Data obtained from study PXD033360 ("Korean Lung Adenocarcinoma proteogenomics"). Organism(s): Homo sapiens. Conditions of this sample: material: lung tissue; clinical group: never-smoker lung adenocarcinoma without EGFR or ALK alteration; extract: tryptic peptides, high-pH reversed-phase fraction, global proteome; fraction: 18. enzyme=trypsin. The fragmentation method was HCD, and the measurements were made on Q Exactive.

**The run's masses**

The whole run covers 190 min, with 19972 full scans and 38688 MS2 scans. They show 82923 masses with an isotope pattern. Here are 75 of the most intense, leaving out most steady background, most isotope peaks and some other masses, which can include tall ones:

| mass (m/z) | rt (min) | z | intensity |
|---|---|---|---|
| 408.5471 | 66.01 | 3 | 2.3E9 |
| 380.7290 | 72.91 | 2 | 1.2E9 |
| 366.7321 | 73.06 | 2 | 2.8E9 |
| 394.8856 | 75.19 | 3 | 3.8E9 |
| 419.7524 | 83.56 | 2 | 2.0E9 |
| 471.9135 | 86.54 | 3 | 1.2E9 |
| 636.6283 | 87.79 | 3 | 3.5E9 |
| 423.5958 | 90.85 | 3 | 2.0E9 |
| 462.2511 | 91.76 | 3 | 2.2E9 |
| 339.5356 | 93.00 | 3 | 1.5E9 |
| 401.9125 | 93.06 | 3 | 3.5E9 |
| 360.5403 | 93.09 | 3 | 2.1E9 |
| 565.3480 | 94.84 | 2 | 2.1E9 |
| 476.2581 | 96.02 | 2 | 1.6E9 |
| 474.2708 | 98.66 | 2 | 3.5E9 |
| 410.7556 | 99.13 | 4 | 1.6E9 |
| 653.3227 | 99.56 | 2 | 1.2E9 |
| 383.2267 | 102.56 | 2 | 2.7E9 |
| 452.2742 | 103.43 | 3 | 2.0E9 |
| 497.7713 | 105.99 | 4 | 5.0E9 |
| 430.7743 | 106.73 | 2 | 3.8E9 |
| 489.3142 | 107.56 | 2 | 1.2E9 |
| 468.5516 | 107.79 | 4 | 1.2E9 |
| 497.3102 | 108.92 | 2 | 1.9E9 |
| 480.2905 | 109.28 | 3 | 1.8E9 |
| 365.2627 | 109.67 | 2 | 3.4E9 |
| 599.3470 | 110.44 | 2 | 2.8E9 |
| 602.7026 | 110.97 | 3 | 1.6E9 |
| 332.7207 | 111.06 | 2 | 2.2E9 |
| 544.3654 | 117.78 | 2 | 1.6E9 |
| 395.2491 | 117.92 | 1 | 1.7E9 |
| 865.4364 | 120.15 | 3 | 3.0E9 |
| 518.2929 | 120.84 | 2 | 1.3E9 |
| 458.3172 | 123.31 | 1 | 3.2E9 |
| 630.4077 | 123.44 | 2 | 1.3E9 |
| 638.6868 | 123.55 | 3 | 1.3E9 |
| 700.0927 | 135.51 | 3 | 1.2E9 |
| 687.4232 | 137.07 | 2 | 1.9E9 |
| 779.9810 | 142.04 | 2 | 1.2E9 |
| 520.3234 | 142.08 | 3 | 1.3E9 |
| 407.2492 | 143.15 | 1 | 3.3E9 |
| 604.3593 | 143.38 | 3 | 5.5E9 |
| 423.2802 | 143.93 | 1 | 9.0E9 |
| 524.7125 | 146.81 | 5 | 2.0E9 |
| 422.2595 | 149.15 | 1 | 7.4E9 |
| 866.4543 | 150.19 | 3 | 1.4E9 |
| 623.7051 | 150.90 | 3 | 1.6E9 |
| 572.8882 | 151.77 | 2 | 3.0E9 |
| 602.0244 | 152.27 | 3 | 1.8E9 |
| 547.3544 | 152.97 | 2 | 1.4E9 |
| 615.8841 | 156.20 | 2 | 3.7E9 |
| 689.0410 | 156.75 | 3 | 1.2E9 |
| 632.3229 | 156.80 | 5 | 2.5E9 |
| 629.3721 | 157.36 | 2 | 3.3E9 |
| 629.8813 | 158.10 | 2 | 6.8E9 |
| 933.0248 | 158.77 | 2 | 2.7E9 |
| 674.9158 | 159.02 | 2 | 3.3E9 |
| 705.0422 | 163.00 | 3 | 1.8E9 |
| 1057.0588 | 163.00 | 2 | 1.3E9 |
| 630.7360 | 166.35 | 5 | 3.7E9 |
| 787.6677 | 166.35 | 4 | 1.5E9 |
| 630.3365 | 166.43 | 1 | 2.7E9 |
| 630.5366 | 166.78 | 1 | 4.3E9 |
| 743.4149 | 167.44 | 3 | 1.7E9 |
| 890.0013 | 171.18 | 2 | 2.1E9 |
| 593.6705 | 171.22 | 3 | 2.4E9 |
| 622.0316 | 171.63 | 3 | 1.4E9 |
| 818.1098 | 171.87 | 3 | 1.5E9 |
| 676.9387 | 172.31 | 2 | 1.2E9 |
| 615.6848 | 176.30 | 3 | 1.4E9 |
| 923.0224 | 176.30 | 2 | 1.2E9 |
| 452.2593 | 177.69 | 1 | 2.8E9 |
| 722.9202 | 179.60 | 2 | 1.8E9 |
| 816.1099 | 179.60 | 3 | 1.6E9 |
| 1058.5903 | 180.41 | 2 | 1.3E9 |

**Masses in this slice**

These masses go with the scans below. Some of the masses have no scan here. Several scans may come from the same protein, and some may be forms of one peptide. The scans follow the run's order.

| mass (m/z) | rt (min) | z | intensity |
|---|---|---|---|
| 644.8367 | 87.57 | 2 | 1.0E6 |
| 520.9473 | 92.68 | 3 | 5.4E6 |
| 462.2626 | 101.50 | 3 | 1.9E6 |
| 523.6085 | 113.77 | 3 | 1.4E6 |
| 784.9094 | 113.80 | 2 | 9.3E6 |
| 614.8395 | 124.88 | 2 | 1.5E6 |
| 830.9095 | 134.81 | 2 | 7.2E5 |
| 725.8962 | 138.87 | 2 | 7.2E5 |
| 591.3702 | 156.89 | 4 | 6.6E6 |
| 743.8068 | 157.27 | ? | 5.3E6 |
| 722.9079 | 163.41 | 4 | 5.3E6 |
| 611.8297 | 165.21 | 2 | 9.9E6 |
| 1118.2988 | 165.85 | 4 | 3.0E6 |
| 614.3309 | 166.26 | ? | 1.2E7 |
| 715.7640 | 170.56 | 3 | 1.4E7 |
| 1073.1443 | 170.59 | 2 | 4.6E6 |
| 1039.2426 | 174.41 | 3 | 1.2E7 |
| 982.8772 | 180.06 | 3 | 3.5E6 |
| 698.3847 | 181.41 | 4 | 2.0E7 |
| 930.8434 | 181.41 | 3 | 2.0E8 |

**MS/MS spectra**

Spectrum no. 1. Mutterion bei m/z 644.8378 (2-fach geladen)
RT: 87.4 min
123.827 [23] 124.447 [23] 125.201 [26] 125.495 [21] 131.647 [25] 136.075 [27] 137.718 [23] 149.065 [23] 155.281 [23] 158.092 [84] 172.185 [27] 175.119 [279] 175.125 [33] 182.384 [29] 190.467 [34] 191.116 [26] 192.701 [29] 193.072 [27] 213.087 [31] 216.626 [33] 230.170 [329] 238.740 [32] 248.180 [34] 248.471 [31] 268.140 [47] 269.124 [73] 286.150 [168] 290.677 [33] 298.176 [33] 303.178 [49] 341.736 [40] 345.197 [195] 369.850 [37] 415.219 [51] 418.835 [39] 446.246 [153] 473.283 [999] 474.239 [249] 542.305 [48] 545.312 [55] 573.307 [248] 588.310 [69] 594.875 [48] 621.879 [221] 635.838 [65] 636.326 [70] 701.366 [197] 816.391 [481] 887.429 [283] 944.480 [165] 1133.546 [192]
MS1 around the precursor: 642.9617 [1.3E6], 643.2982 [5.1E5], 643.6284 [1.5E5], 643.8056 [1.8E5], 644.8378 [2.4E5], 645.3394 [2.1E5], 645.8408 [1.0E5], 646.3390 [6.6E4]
Marked peaks: 175.119 y1 +R; 303.178 y2 +Q; 473.283 y4 +AV; 588.310 y5 +N(deam); 944.480 y8 +EVQ; 345.197 b1 +(tmt)-D; 474.239 b2 +E; 573.307 b3 +V; 701.366 b4 +Q; 816.391 b5 +N(deam); 887.429 b6 +A; 158.092 y1-NH3; 286.150 y2-NH3; 446.246 a2; 545.312 a3; 635.838 prec-H2O 2+; 636.326 prec-NH3 2+; 230.170 intact tag
Interpretation: (tmt)-DEVQN(deam)AVQR
Est. probability: 99%
Protein: Collagen alpha-3(VI) chain (COL6A3, P12111)

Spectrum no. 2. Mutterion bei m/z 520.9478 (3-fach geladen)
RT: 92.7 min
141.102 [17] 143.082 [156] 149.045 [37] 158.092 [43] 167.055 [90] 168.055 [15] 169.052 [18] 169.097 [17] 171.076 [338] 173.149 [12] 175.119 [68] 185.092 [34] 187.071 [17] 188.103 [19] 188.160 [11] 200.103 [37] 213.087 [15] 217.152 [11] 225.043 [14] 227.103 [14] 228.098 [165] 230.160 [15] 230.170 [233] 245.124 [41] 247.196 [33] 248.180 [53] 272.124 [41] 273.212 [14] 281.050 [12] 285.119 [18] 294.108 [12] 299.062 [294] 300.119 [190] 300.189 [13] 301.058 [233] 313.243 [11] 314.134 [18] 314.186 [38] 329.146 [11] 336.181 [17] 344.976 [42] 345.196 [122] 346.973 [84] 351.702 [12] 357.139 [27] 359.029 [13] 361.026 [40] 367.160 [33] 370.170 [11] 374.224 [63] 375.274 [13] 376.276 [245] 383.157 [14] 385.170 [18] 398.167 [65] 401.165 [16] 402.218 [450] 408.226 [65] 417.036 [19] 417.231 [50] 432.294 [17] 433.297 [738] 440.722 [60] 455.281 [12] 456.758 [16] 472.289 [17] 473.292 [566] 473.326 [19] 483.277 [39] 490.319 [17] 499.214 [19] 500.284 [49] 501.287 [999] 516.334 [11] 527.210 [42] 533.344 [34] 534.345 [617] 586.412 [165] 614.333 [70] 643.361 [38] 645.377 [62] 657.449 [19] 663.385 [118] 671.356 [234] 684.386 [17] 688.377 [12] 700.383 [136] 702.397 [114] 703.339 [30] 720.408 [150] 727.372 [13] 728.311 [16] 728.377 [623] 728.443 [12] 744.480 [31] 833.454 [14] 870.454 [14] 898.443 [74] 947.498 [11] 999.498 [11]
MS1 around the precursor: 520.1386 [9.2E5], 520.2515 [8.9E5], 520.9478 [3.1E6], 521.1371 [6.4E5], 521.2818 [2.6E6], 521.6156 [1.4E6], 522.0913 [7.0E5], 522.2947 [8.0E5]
Marked peaks: 376.276 y1 +K(tmt); 433.297 y2 +G; 217.152 y2 2+; 534.345 y3 +T; 663.385 y4 +E; 720.408 y5 +G; 833.454 y6 +P(ox); 417.231 y6 2+; 947.498 y8 +GG; 345.196 b1 +(tmt)-D; 402.218 b2 +G; 501.287 b3 +V; 614.333 b4 +P(ox); 671.356 b5 +G; 728.377 b6 +G; 898.443 b8 +P(ox)G; 516.334 y3-H2O; 645.377 y4-H2O; 702.397 y5-H2O; 351.702 y5-H2O 2+; 408.226 y6-H2O 2+; 483.277 b3-H2O; 374.224 a2; 473.292 a3; 643.361 a5; 700.383 a6; 870.454 a8; 143.082 int P(ox)G-CO; 171.076 int P(ox)G; 187.071 int GE; 228.098 int P(ox)GG; 285.119 int GGP(ox)G; 300.119 int P(ox)GE; 357.139 int GP(ox)GE; 398.167 int P(ox)GGP(ox)G; 401.165 int P(ox)GET; 527.210 int P(ox)GGP(ox)GE; 230.170 intact tag
Interpretation: (tmt)-DGVP(ox)GGP(ox)GETGK(tmt)
Est. probability: 90%
Protein: Collagen alpha-3(VI) chain (COL6A3, P12111)

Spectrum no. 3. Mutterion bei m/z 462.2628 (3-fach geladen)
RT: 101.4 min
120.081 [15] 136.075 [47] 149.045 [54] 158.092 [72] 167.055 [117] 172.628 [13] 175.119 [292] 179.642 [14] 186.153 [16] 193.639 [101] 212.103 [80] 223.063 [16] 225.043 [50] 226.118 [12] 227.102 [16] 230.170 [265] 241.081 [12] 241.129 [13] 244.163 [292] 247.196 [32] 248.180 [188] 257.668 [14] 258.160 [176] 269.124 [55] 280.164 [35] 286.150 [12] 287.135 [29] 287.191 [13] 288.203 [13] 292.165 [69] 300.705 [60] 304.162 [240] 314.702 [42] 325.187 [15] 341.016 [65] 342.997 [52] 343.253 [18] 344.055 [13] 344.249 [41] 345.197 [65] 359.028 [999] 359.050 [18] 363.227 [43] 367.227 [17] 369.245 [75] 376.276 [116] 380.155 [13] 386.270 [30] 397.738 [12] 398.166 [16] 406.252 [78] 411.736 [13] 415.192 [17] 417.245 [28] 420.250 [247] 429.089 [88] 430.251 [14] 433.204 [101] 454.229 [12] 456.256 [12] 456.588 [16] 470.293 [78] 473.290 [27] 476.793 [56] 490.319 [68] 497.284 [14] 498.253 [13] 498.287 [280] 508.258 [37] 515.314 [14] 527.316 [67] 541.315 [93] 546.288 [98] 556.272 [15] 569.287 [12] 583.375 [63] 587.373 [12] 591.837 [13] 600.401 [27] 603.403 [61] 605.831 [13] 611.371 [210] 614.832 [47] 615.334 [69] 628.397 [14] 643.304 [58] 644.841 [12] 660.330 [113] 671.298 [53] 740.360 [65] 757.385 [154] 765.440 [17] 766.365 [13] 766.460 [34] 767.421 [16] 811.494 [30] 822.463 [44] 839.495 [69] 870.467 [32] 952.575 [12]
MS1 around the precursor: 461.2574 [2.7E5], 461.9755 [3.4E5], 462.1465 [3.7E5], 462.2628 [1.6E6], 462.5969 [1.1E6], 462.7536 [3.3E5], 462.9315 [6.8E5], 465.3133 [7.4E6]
Marked peaks: 175.119 y1 +R; 304.162 y2 +E; 433.204 y3 +E; 546.288 y4 +I; 660.330 y5 +N; 757.385 y6 +P; 870.467 y7 +L; 386.270 b1 +(tmt)-R; 193.639 b1 2+; 515.314 b2 +E; 258.160 b2 2+; 628.397 b3 +L; 314.702 b3 2+; 363.227 b4 2+ +P; 839.495 b5 +N; 420.250 b5 2+; 952.575 b6 +I; 476.793 b6 2+; 541.315 b7 2+ +E; 605.831 b8 2+ +E; 158.092 y1-NH3; 286.150 y2-H2O; 287.135 y2-NH3; 415.192 y3-H2O; 643.304 y5-NH3; 740.360 y6-NH3; 498.287 b2-NH3; 611.371 b3-NH3; 822.463 b5-NH3; 411.736 b5-NH3 2+; 600.401 a3; 811.494 a5; 456.256 prec-H2O 3+; 456.588 prec-NH3 3+; 212.103 int PN; 325.187 int LPN; 454.229 int ELPN; 230.170 intact tag
Interpretation: (tmt)-RELPNIEER
Est. probability: 99%
Protein: Collagen alpha-3(VI) chain (COL6A3, P12111)

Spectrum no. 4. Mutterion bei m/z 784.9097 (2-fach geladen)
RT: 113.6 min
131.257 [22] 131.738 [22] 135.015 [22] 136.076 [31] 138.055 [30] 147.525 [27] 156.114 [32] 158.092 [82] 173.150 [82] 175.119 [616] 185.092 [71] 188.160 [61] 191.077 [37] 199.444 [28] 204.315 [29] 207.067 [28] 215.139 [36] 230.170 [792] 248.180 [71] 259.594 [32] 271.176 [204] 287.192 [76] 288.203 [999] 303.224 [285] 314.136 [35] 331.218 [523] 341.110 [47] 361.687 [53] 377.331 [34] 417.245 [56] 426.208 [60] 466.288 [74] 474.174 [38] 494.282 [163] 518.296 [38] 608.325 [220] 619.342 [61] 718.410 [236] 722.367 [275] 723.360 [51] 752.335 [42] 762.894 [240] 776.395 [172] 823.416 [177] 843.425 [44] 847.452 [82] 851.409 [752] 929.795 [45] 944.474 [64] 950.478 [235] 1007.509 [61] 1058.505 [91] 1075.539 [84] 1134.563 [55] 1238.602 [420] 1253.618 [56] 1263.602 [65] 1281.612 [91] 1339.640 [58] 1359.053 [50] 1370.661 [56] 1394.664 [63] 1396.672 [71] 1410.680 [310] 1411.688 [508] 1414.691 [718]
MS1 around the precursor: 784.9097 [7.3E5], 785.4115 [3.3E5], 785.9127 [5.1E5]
Marked peaks: 175.119 y1 +R; 288.203 y2 +I; 417.245 y3 +E; 518.296 y4 +T; 619.342 y5 +T; 718.410 y6 +V; 847.452 y7 +E; 1075.539 y9 +NN; 1238.602 y10 +Y; 331.218 b1 +(tmt)-T; 494.282 b2 +Y; 608.325 b3 +N; 722.367 b4 +N; 851.409 b5 +E; 950.478 b6 +V; 1281.612 b9 +TTE; 158.092 y1-NH3; 271.176 y2-NH3; 944.474 y8-NH3; 1058.505 y9-NH3; 1134.563 b8-H2O; 1263.602 b9-H2O; 303.224 a1; 466.288 a2; 823.416 a5; 1253.618 a9; 776.395 prec-NH3 2+; 136.076 immonium Y; 230.170 intact tag
Interpretation: (tmt)-TYNNEVTTEIR
Est. probability: 99%
Protein: Collagen alpha-3(VI) chain (COL6A3, P12111)

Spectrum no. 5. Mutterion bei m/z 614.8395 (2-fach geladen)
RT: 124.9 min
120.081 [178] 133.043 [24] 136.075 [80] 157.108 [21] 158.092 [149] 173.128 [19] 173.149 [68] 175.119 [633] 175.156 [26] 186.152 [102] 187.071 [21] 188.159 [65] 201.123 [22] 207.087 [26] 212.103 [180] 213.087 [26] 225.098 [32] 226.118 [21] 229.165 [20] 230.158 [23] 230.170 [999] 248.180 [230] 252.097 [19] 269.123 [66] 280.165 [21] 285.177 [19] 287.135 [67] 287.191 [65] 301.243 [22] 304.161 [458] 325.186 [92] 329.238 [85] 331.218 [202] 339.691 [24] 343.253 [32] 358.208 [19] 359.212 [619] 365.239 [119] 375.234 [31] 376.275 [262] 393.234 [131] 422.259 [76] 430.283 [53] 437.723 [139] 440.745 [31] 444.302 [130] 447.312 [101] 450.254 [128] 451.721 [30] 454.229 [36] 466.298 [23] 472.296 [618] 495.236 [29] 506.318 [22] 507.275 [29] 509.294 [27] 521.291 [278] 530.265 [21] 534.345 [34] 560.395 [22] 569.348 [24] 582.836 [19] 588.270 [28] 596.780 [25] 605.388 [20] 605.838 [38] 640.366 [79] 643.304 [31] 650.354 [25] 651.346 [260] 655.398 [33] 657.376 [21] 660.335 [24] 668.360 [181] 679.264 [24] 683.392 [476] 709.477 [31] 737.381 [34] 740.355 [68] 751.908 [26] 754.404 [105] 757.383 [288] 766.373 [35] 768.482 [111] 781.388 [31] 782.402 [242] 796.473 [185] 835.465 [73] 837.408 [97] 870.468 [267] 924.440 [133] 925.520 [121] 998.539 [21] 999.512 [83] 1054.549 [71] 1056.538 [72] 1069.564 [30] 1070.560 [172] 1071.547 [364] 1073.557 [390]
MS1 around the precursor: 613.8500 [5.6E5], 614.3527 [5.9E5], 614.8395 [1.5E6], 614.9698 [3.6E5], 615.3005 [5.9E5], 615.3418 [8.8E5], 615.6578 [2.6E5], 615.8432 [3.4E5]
Relative to scan 3, this peptide measures about 156.10 Da lighter. Shared peaks include that scan's y1, y2, y5, y6 and y7. Shifted by that mass: scan 3's b2 to 359.212 (b1 here), b3 to 472.296 (b2 here), b5 to 683.392 (b4 here), b6 to 796.473 (b5 here).
Marked peaks: 175.119 y1 +R; 304.161 y2 +E; 660.335 y5 +NIE; 757.383 y6 +P; 870.468 y7 +L; 359.212 b1 +(tmt)-E; 472.296 b2 +L; 569.348 b3 +P; 683.392 b4 +N; 796.473 b5 +I; 925.520 b6 +E; 157.108 y1-H2O; 158.092 y1-NH3; 287.135 y2-NH3; 643.304 y5-NH3; 740.355 y6-NH3; 331.218 a1; 444.302 a2; 655.398 a4; 768.482 a5; 605.838 prec-H2O 2+; 325.186 int LPN; 454.229 int PNIE; 230.170 intact tag
Interpretation: (tmt)-ELPNIEER
Est. probability: 99%
Protein: Collagen alpha-3(VI) chain (COL6A3, P12111)
Probably mixed in: (tmt)-GYAFNHSADFETVR, 3+, precursor 614.97. Ions: 375.234 y3; 450.254 b2; 521.291 b3; 651.346 y5; 668.360 b4; 766.373 y6; 782.402 b5; 837.408 y7; 924.440 y8

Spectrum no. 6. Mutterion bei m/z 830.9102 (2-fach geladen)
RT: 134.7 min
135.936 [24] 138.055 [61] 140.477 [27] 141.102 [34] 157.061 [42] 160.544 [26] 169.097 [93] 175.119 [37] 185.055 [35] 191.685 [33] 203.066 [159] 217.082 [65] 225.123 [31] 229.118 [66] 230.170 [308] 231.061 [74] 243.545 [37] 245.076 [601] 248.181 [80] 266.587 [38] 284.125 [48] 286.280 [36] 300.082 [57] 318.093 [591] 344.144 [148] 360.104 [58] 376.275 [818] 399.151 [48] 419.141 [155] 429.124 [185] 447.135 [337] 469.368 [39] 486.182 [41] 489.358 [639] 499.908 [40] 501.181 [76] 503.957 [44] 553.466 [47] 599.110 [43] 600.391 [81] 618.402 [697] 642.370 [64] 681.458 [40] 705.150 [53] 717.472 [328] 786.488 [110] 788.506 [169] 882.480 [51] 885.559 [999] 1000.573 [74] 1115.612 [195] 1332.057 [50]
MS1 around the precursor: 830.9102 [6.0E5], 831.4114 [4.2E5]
Marked peaks: 376.275 y1 +K(tmt); 489.358 y2 +L; 618.402 y3 +E; 717.472 y4 +V; 788.506 y5 +A; 885.559 y6 +P; 1115.612 y8 +DD; 203.066 b2 +SD; 318.093 b3 +D; 447.135 b4 +E; 600.391 y3-H2O; 185.055 b2-H2O; 300.082 b3-H2O; 429.124 b4-H2O; 419.141 a4; 141.102 int PA-CO; 169.097 int PA; 217.082 int DE-CO; 229.118 int EV; 231.061 int DD; 245.076 int DE; 284.125 int DPA; 344.144 int DEV; 360.104 int DDE; 399.151 int DDPA; 230.170 intact tag
Interpretation: SDDEVDDPAVELK(tmt)
Est. probability: 99%
Protein: Collagen alpha-3(VI) chain (COL6A3, P12111)

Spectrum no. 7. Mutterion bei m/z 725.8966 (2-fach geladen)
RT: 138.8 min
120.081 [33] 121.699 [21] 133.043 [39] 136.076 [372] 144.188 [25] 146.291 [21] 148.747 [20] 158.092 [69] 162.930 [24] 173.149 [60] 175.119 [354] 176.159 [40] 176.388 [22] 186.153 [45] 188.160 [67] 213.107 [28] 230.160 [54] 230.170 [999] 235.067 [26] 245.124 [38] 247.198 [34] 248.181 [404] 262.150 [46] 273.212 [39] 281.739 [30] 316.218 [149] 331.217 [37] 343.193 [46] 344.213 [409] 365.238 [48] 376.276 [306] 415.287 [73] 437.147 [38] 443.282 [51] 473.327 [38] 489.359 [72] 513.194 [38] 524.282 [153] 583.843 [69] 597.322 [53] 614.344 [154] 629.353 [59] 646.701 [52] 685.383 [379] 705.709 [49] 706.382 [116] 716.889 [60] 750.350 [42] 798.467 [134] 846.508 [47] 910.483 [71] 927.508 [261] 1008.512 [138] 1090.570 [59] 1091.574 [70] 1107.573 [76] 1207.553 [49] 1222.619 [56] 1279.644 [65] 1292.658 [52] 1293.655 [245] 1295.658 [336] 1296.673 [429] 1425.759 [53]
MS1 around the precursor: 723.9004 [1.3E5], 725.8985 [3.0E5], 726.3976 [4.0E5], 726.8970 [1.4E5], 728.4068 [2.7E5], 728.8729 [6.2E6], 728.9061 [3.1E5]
Marked peaks: 175.119 y1 +R; 262.150 y2 +S; 524.282 y4 +YV; 1008.512 y9; 1107.573 y10 +V; 344.213 b1 +(tmt)-N; 443.282 b2 +V; 614.344 b4 +GN; 685.383 b5 +A; 798.467 b6 +L; 927.508 b7 +E; 1090.570 b8 +Y; 158.092 y1-NH3; 245.124 y2-NH3; 597.322 b4-NH3; 910.483 b7-NH3; 316.218 a1; 415.287 a2; 716.889 prec-H2O 2+; 136.076 immonium Y; 230.170 intact tag; 1091.574 b8 isotope
Interpretation: (tmt)-NVGNALEYVSR
Est. probability: 99%
Protein: Collagen alpha-3(VI) chain (COL6A3, P12111)

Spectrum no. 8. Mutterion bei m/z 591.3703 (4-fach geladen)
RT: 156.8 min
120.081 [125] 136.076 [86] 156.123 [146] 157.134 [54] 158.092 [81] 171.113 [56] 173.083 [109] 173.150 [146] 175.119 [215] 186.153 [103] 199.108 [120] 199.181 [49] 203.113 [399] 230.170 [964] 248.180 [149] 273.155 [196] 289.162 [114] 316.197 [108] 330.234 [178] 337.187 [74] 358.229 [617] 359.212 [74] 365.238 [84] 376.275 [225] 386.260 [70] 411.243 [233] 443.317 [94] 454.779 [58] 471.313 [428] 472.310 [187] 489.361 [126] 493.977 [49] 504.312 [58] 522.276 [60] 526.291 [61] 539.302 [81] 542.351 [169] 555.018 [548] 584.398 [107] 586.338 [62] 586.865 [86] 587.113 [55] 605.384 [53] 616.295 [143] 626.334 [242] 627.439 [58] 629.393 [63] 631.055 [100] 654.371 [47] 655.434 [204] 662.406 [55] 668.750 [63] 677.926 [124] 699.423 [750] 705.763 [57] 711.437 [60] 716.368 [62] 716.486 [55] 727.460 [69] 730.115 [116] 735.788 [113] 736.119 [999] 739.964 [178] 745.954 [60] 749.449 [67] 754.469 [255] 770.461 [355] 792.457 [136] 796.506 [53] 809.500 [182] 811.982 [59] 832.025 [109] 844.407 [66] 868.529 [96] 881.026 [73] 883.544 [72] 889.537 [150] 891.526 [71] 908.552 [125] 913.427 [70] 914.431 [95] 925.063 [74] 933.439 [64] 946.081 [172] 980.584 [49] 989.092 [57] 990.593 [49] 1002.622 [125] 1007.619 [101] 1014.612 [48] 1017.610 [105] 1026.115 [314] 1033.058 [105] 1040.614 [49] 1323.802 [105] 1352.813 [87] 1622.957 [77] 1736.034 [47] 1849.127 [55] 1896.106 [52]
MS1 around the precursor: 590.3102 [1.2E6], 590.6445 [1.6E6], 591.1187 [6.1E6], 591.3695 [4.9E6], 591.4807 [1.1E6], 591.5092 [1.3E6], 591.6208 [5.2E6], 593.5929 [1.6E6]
Marked peaks: 175.119 y1 +R; 289.162 y3 +GG; 908.552 y6 +VYK(tmt); 454.779 y6 2+; 1007.619 y7 +V; 504.312 y7 2+; 739.964 y9 2+ +NK(tmt); 796.506 y10 2+ +I; 832.025 y11 2+ +A; 555.018 y11 3+; 889.537 y12 2+ +D; 946.081 y13 2+ +I; 631.055 y13 3+; 1002.622 y14 2+ +I; 668.750 y14 3+; 358.229 b1 +(tmt)-Q; 471.313 b2 +I; 584.398 b3 +I; 699.423 b4 +D; 770.461 b5 +A; 883.544 b6 +I; 677.926 b8 2+ +NK(tmt); 727.460 b9 2+ +V; 158.092 y1-NH3; 629.393 y4-NH3; 792.457 y5-NH3; 891.526 y6-NH3; 990.593 y7-NH3; 881.026 y12-NH3 2+; 330.234 a1; 443.317 a2; 586.865 prec-NH3 4+; 472.310 int K(tmt)GG; 136.076 immonium Y; 230.170 intact tag; 587.113 prec-NH3 4+ isotope
Interpretation: (tmt)-QIIDAINK(tmt)VVYK(tmt)GGR with an M+1 precursor
Est. probability: 99%
Protein: Collagen alpha-3(VI) chain (COL6A3, P12111)

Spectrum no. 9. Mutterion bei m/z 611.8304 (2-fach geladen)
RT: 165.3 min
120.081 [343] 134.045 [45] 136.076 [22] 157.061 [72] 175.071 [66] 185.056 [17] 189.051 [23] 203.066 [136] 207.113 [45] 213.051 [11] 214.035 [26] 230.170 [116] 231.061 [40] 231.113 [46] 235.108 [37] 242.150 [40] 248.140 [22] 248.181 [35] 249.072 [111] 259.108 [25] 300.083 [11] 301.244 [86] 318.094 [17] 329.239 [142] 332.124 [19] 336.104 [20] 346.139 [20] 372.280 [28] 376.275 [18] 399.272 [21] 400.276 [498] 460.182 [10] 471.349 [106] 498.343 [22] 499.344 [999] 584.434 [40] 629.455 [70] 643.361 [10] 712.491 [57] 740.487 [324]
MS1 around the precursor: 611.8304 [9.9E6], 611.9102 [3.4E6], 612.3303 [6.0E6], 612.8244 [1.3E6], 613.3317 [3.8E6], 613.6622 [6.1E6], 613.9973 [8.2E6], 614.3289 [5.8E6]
Marked peaks: 134.045 y1 +D; 249.072 y2 +D; 336.104 y3 +S; 329.239 b1 +(tmt)-V; 400.276 b2 +A; 499.344 b3 +V; 740.487 b5 +IQ; 231.061 y2-H2O; 318.094 y3-H2O; 301.244 a1; 372.280 a2; 471.349 a3; 712.491 a5; 175.071 int SD-CO; 185.056 int SD-H2O; 203.066 int SD; 207.113 int FS-CO; 235.108 int FS; 242.150 int IQ; 120.081 immonium F; 230.170 intact tag
Interpretation: (tmt)-VAVIQFSDD
Est. probability: 99%
Protein: Collagen alpha-3(VI) chain (COL6A3, P12111)

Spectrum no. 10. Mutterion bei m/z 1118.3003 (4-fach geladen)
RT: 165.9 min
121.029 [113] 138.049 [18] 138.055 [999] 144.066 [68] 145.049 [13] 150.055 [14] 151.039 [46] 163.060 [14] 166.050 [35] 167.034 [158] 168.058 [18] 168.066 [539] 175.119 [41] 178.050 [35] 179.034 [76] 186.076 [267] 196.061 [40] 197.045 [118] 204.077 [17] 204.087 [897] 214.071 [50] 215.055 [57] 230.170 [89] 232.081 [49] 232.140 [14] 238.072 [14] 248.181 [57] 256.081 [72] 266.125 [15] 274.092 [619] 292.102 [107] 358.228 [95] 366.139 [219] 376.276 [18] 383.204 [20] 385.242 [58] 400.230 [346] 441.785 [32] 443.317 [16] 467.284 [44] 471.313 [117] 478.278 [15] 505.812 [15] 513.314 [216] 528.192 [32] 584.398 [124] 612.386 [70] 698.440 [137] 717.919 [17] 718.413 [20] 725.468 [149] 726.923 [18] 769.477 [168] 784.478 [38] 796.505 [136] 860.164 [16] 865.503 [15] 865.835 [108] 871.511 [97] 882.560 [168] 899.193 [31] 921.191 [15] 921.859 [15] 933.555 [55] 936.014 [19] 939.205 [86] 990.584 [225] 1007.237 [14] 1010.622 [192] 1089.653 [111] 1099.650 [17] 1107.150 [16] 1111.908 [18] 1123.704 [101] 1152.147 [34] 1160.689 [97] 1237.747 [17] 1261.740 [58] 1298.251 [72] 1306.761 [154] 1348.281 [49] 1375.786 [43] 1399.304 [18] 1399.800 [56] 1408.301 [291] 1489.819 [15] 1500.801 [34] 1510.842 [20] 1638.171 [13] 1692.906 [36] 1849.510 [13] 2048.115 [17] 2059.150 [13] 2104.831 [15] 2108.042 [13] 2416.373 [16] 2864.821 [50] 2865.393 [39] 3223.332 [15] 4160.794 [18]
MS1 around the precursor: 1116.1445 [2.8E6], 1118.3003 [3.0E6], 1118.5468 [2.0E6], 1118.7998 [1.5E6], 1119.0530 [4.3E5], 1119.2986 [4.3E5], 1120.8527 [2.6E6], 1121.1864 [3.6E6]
Marked peaks: 175.119 y1 +R; 232.140 y2 +G; 400.230 y4 +PA; 513.314 y5 +L; 612.386 y6 +V; 725.468 y7 +L; 796.505 y8 +A; 933.555 y9 +H; 467.284 y9 2+; 990.584 y10 +G; 1089.653 y11 +V; 1160.689 y12 +A; 1261.740 y13 +T; 1375.786 y14 +N; 1489.819 y15 +N; 358.228 b1 +(tmt)-Q; 471.313 b2 +L; 584.398 b3 +I; 698.440 b4 +N; 769.477 b5 +A; 882.560 b6 +L; 1010.622 b7 +Q; 1123.704 b8 +I; 1237.747 b9 +N; 1107.150 b19 2+; 383.204 y4-NH3; 936.014 b16-NH3 2+; 443.317 a2; 138.055 HexNAc fragment oxonium; 144.066 HexNAc fragment oxonium; 168.066 HexNAc-2H2O oxonium; 186.076 HexNAc-H2O oxonium; 204.087 HexNAc oxonium; 366.139 HexHexNAc oxonium; 528.192 Hex2HexNAc oxonium; 871.511 Y0 3+; 939.205 Y1 3+; 1306.761 Y0 2+; 1408.301 Y1 2+; 266.125 int GHA; 230.170 intact tag
Interpretation: (tmt)-QLINALQINNTAVGHALVLPAGR with an N-glycan of about 1858 Da, composition not settled
Est. probability: 90%
Protein: Collagen alpha-3(VI) chain (COL6A3, P12111)

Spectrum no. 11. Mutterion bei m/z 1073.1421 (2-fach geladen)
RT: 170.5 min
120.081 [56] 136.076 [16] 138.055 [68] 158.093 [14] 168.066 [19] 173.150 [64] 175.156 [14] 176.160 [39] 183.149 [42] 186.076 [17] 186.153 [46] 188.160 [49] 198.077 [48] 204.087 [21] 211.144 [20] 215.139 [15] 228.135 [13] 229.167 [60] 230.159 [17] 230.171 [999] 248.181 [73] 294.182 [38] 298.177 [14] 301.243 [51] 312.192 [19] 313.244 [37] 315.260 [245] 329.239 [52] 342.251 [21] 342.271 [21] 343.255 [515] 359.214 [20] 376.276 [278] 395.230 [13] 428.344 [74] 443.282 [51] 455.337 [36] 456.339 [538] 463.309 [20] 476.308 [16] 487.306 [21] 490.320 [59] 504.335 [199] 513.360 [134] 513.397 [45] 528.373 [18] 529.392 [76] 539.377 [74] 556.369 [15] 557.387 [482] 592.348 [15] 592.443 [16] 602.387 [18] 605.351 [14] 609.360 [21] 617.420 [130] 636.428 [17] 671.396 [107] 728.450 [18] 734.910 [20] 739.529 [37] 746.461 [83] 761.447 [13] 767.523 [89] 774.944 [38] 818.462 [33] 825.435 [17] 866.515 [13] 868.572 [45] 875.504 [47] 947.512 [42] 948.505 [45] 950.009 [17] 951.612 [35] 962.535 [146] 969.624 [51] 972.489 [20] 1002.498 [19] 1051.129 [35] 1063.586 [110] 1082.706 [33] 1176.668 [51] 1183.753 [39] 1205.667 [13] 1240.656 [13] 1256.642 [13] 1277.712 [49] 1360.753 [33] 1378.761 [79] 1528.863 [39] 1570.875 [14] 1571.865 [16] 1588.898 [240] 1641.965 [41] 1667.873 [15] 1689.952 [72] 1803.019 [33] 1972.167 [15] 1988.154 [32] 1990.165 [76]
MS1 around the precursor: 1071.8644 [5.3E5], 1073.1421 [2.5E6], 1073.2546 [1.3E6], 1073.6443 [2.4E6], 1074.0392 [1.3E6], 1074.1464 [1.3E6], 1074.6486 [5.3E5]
Marked peaks: 376.276 y1 +K(tmt); 504.335 y2 +Q; 617.420 y3 +I; 746.461 y4 +Q(deam); 875.504 y5 +E; 962.535 y6 +S; 1063.586 y7 +T; 1176.668 y8 +L; 1277.712 y9 +T; 1378.761 y10 +T; 1588.898 y12 +PI; 1689.952 y13 +T; 1803.019 y14 +L; 343.255 b1 +(tmt)-L; 456.339 b2 +L; 557.387 b3 +T; 767.523 b5 +PI; 868.572 b6 +T; 969.624 b7 +T; 1082.706 b8 +L; 1183.753 b9 +T; 1528.863 b12 +SEQ(deam); 1641.965 b13 +I; 487.306 y2-NH3; 728.450 y4-H2O; 1360.753 y10-H2O; 1571.865 y12-NH3; 539.377 b3-H2O; 636.428 b4-H2O; 951.612 b7-H2O; 315.260 a1; 428.344 a2; 529.392 a3; 739.529 a5; 183.149 int PI-CO; 211.144 int PI; 215.139 int LT; 294.182 int LTP-H2O; 312.192 int LTP; 230.171 intact tag
Interpretation: (tmt)-LLTPITTLTSEQ(deam)IQK(tmt)
Est. probability: 99%
Protein: Collagen alpha-3(VI) chain (COL6A3, P12111)

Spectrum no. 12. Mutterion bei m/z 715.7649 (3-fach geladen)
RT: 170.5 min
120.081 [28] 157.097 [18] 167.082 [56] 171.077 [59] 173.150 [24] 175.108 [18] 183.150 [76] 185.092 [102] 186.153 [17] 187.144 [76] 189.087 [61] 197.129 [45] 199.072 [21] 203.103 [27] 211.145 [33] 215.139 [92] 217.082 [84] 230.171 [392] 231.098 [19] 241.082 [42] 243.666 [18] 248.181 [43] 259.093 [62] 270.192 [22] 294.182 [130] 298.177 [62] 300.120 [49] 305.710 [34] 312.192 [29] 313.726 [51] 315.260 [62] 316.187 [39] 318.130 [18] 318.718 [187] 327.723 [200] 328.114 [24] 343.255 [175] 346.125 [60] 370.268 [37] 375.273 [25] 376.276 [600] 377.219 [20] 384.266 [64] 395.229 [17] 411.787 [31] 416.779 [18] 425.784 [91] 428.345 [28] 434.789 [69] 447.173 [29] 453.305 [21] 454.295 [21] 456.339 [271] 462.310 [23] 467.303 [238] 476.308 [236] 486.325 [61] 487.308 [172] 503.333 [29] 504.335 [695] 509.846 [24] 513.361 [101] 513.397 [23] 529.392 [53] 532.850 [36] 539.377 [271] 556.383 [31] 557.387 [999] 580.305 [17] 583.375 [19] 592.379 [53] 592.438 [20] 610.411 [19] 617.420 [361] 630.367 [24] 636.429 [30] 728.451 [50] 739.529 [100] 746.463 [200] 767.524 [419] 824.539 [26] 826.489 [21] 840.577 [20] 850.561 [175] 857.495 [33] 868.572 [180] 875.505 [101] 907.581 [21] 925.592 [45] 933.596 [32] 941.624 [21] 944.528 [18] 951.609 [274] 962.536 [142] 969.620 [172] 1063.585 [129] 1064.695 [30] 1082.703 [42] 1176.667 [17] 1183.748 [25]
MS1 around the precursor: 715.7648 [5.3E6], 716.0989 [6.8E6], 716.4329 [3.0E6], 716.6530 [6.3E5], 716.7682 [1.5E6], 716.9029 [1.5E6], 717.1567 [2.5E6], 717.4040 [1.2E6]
Same neutral mass as scan 11, in a different charge state and at about the same time. Recurring here: scan 11's y1, y2, y3, y4, y5, y6, y7 and y8.
Marked peaks: 376.276 y1 +K(tmt); 504.335 y2 +Q; 617.420 y3 +I; 746.463 y4 +Q(deam); 875.505 y5 +E; 962.536 y6 +S; 1063.585 y7 +T; 1176.667 y8 +L; 343.255 b1 +(tmt)-L; 456.339 b2 +L; 557.387 b3 +T; 767.524 b5 +PI; 868.572 b6 +T; 969.620 b7 +T; 1082.703 b8 +L; 1183.748 b9 +T; 486.325 y2-H2O; 487.308 y2-NH3; 728.451 y4-H2O; 857.495 y5-H2O; 944.528 y6-H2O; 539.377 b3-H2O; 636.429 b4-H2O; 850.561 b6-H2O; 951.609 b7-H2O; 1064.695 b8-H2O; 315.260 a1; 428.345 a2; 529.392 a3; 739.529 a5; 840.577 a6; 941.624 a7; 171.077 int TS-H2O; 175.108 int TT-CO; 183.150 int PI-CO; 185.092 int TT-H2O; 187.144 int LT-CO; 189.087 int TS; 197.129 int LT-H2O; 199.072 int SE-H2O; 203.103 int TT; 211.145 int PI; 215.139 int LT; 217.082 int SE; 231.098 int EQ(deam)-CO; 241.082 int EQ(deam)-H2O; 259.093 int EQ(deam); 294.182 int LTP-H2O; 298.177 int ITT-H2O; 300.120 int TSE-H2O; 312.192 int LTP; 316.187 int ITT; 318.130 int TSE; 328.114 int SEQ(deam)-H2O; 346.125 int SEQ(deam); 447.173 int TSEQ(deam); 230.171 intact tag
Interpretation: (tmt)-LLTPITTLTSEQ(deam)IQK(tmt)
Est. probability: 99%
Protein: Collagen alpha-3(VI) chain (COL6A3, P12111)

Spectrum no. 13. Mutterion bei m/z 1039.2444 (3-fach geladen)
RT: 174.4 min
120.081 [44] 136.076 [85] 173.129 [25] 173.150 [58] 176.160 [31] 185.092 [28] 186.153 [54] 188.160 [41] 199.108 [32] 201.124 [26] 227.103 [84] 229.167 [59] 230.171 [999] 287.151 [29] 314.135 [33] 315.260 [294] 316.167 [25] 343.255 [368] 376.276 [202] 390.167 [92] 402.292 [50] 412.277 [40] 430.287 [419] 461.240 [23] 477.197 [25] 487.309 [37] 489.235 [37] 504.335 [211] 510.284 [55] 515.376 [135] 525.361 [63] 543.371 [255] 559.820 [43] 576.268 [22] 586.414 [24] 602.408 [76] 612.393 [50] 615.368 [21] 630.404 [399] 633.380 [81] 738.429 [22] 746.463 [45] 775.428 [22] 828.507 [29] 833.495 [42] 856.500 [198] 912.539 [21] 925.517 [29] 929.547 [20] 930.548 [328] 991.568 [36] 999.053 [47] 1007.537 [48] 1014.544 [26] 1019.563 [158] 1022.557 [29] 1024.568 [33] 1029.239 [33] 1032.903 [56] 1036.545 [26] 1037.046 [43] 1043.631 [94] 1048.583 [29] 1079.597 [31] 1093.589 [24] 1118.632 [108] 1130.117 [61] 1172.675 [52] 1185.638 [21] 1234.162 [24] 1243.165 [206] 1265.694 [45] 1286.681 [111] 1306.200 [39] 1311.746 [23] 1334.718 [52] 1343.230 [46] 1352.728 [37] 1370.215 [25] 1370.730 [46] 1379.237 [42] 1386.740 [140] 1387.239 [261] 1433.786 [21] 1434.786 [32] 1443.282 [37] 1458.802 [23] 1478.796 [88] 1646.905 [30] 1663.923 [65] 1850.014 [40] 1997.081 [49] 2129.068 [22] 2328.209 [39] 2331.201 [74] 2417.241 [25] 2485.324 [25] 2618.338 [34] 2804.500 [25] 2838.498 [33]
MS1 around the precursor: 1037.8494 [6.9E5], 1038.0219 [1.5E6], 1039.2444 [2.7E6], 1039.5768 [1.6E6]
Marked peaks: 376.276 y1 +K(tmt); 504.335 y2 +Q; 633.380 y3 +E; 746.463 y4 +L; 833.495 y5 +S; 930.548 y6 +P; 1043.631 y7 +L; 1172.675 y8 +E; 738.429 y10 2+ +FR; 1663.923 y12 +ST; 1850.014 y14 +SV; 925.517 y14 2+; 1997.081 y15 +F; 999.053 y15 2+; 1048.583 y16 2+ +V; 1130.117 y17 2+ +Y; 2485.324 y19 +PE; 1243.165 y19 2+; 1286.681 y20 2+ +S; 1343.230 y21 2+ +L; 1386.740 y22 2+ +S; 343.255 b1 +(tmt)-I; 430.287 b2 +S; 543.371 b3 +L; 630.404 b4 +S; 856.500 b6 +PE; 1019.563 b7 +Y; 1118.632 b8 +V; 1265.694 b9 +F; 1352.728 b10 +S; 1036.545 b16 2+; 1306.200 b21 2+; 487.309 y2-NH3; 615.368 y3-H2O; 912.539 y6-H2O; 1311.746 y9-NH3; 1646.905 y12-NH3; 1185.638 y18-H2O 2+; 1234.162 y19-H2O 2+; 412.277 b2-H2O; 525.361 b3-H2O; 612.393 b4-H2O; 1334.718 b10-H2O; 1433.786 b11-H2O; 315.260 a1; 402.292 a2; 515.376 a3; 602.408 a4; 828.507 a6; 991.568 a7; 1032.903 prec-H2O 3+; 173.129 int SL-CO; 185.092 int SP; 199.108 int PE-CO; 201.124 int SL; 227.103 int PE; 314.135 int SPE; 390.167 int PEY; 477.197 int SPEY; 489.235 int PEYV; 120.081 immonium F; 136.076 immonium Y; 230.171 intact tag; 1037.046 b16 2+ isotope; 1387.239 y22 2+ isotope; 1434.786 b11-H2O isotope
Interpretation: (tmt)-ISLSPEYVFSVSTFRELPSLEQK(tmt) with an M+1 precursor
Est. probability: 99%
Protein: Collagen alpha-3(VI) chain (COL6A3, P12111)

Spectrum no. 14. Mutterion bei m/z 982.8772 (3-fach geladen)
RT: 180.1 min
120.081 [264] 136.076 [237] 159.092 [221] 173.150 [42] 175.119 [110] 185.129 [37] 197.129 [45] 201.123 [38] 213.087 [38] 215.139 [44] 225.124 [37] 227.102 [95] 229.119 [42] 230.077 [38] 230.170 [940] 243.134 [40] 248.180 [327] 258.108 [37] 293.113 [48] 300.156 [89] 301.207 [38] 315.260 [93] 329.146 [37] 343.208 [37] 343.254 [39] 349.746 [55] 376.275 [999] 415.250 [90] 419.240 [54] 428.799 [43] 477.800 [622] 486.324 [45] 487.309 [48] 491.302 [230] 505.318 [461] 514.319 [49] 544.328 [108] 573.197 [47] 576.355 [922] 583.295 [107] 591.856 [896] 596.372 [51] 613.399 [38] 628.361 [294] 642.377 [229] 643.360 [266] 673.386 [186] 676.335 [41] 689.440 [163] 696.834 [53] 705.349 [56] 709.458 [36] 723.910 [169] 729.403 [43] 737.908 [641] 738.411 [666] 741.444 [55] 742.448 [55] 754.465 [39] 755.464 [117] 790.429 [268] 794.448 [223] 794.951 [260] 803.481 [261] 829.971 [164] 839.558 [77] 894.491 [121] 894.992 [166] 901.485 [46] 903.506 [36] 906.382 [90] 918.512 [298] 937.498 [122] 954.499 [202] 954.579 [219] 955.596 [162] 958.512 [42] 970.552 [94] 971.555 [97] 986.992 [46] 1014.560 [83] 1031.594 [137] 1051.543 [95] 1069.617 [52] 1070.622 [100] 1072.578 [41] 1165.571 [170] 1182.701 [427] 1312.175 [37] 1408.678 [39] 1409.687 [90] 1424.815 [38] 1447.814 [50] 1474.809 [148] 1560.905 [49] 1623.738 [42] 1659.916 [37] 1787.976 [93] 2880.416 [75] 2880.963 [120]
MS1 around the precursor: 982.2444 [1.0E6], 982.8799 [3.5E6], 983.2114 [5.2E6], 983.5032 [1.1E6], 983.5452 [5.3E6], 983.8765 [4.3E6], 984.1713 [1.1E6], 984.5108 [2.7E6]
Marked peaks: 376.275 y1 +K(tmt); 505.318 y2 +E; 576.355 y3 +A; 689.440 y4 +I; 803.481 y5 +N; 918.512 y6 +D; 1031.594 y7 +L; 613.399 b3 +(tmt)-RLN; 839.558 b5 +LL; 477.800 b6 2+ +D; 1182.701 b8 +LD; 591.856 b8 2+; 673.386 b9 2+ +Y; 1474.809 b10 +E; 737.908 b10 2+; 794.448 b11 2+ +L; 829.971 b12 2+ +A; 1787.976 b13 +E; 894.491 b13 2+; 958.512 b14 2+ +Q; 1072.578 b16 2+ +LD; 487.309 y2-H2O; 901.485 y6-NH3; 1014.560 y7-NH3; 596.372 b3-NH3; 709.458 b4-NH3; 729.403 b10-NH3 2+; 185.129 int LA; 201.123 int LD-CO; 215.139 int EL-CO; 225.124 int EL-H2O; 229.119 int LD; 230.077 int DN; 243.134 int EL; 258.108 int EQ; 293.113 int YE; 329.146 int AEQ; 136.076 immonium Y; 230.170 intact tag; 738.411 b10 2+ isotope; 794.951 b11 2+ isotope; 894.992 b13 2+ isotope
Interpretation: (tmt)-RLNLLDLDYELAEQLDNIAEK(tmt)
Est. probability: 99%
Protein: Collagen alpha-3(VI) chain (COL6A3, P12111)

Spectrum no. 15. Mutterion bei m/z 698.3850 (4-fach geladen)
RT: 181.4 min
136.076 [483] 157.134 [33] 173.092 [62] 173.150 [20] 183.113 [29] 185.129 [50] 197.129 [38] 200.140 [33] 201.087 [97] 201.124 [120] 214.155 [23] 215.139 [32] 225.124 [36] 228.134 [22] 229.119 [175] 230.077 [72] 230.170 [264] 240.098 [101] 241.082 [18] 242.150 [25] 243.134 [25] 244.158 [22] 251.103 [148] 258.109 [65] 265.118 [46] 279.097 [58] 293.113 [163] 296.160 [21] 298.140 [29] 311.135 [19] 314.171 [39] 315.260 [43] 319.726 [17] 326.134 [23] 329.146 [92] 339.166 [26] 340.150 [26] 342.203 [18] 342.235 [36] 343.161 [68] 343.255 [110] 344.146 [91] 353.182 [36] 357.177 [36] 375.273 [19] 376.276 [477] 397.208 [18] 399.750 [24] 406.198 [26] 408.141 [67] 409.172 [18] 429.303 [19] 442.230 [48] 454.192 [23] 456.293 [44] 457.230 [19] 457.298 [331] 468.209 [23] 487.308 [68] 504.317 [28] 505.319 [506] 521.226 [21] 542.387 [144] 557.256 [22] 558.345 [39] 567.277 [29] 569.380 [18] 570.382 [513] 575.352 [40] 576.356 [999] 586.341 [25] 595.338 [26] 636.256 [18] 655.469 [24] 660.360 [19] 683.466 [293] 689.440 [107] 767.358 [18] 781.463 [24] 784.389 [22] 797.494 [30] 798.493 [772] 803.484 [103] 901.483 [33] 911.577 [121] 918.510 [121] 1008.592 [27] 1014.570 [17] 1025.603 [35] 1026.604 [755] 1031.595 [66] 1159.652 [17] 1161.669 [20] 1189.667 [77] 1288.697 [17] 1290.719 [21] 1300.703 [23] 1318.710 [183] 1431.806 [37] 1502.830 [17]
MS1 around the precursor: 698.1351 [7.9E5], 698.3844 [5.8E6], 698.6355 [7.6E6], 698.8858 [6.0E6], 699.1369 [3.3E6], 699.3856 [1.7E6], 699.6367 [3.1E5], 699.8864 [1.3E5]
Relative to scan 14, this peptide measures about 156.10 Da lighter. Recurring here: that scan's y1, y2, y3, y4, y5, y6 and y7. Moved by the same mass: that scan's b3 to 457.298 (b2 here), b5 to 683.466 (b4 here), b8 to 1026.604 (b7 here), b10 to 1318.710 (b9 here).
Marked peaks: 376.276 y1 +K(tmt); 505.319 y2 +E; 576.356 y3 +A; 689.440 y4 +I; 803.484 y5 +N; 918.510 y6 +D; 1031.595 y7 +L; 1159.652 y8 +Q; 1288.697 y9 +E; 343.255 b1 +(tmt)-L; 457.298 b2 +N; 570.382 b3 +L; 683.466 b4 +L; 798.493 b5 +D; 911.577 b6 +L; 1026.604 b7 +D; 1189.667 b8 +Y; 1318.710 b9 +E; 1431.806 b10 +L; 1502.830 b11 +A; 487.308 y2-H2O; 244.158 y2-H2O 2+; 558.345 y3-H2O; 901.483 y6-NH3; 1014.570 y7-NH3; 781.463 b5-NH3; 1008.592 b7-H2O; 1300.703 b9-H2O; 315.260 a1; 429.303 a2; 542.387 a3; 655.469 a4; 1161.669 a8; 1290.719 a9; 157.134 int LA-CO; 173.092 int AE-CO; 185.129 int LA; 200.140 int NL-CO; 201.087 int AE; 201.124 int LD-CO; 214.155 int QL-CO; 215.139 int EL-CO; 225.124 int EL-H2O; 228.134 int NL; 229.119 int LD; 230.077 int DN; 240.098 int EQ-H2O; 242.150 int QL; 243.134 int EL; 251.103 int DY-CO; 258.109 int EQ; 265.118 int YE-CO; 279.097 int DY; 293.113 int YE; 296.160 int ELA-H2O; 311.135 int AEQ-H2O; 314.171 int ELA; 329.146 int AEQ; 342.203 int LLD; 343.161 int LDN; 344.146 int DLD; 357.177 int QLD; 406.198 int YEL; 408.141 int DYE; 442.230 int LAEQ; 457.230 int LDLD; 521.226 int LDYE; 136.076 immonium Y; 230.170 intact tag
Interpretation: (tmt)-LNLLDLDYELAEQLDNIAEK(tmt)
Est. probability: 99%
Protein: Collagen alpha-3(VI) chain (COL6A3, P12111)

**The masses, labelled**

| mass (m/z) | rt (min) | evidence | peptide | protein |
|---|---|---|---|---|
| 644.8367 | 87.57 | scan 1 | (tmt)-DEVQN(deam)AVQR | COL6A3 |
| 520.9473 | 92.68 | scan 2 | (tmt)-DGVP(ox)GGP(ox)GETGK(tmt) | COL6A3 |
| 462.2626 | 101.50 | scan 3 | (tmt)-RELPNIEER | COL6A3 |
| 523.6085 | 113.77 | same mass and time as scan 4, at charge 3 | (tmt)-TYNNEVTTEIR | COL6A3 |
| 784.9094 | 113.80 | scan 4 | (tmt)-TYNNEVTTEIR | COL6A3 |
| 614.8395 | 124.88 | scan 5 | (tmt)-ELPNIEER | COL6A3 |
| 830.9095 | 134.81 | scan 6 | SDDEVDDPAVELK(tmt) | COL6A3 |
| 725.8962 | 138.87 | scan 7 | (tmt)-NVGNALEYVSR | COL6A3 |
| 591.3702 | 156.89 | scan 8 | (tmt)-QIIDAINK(tmt)VVYK(tmt)GGR with an M+1 precursor | COL6A3 |
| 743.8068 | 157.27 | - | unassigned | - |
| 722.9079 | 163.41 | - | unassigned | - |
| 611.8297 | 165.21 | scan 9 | (tmt)-VAVIQFSDD | COL6A3 |
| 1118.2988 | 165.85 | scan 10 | (tmt)-QLINALQINNTAVGHALVLPAGR carrying about 1858 Da of N-glycan of unsettled composition | COL6A3 |
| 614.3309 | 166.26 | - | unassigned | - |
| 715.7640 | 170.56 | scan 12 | (tmt)-LLTPITTLTSEQ(deam)IQK(tmt) | COL6A3 |
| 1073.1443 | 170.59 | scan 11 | (tmt)-LLTPITTLTSEQ(deam)IQK(tmt) | COL6A3 |
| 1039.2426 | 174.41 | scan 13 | (tmt)-ISLSPEYVFSVSTFRELPSLEQK(tmt) with an M+1 precursor | COL6A3 |
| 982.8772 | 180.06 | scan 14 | (tmt)-RLNLLDLDYELAEQLDNIAEK(tmt) | COL6A3 |
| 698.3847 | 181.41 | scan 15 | (tmt)-LNLLDLDYELAEQLDNIAEK(tmt) | COL6A3 |
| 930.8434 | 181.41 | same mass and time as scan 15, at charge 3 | (tmt)-LNLLDLDYELAEQLDNIAEK(tmt) | COL6A3 |

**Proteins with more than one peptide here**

- Scans 1, 2, 3, 4, 5, 6, 7, 8, 9, 10, 11, 12, 13, 14 and 15: 14 peptides of Collagen alpha-3(VI) chain (COL6A3, P12111). These scans cover residues 1271-1279, 1293-1301, 1311-1321, 1348-1360, 1381-1418, 1600-1608, 1701-1715, 2007-2027, 2185-2196, 2449-2459 and 2550-2572 of its 3177 residues.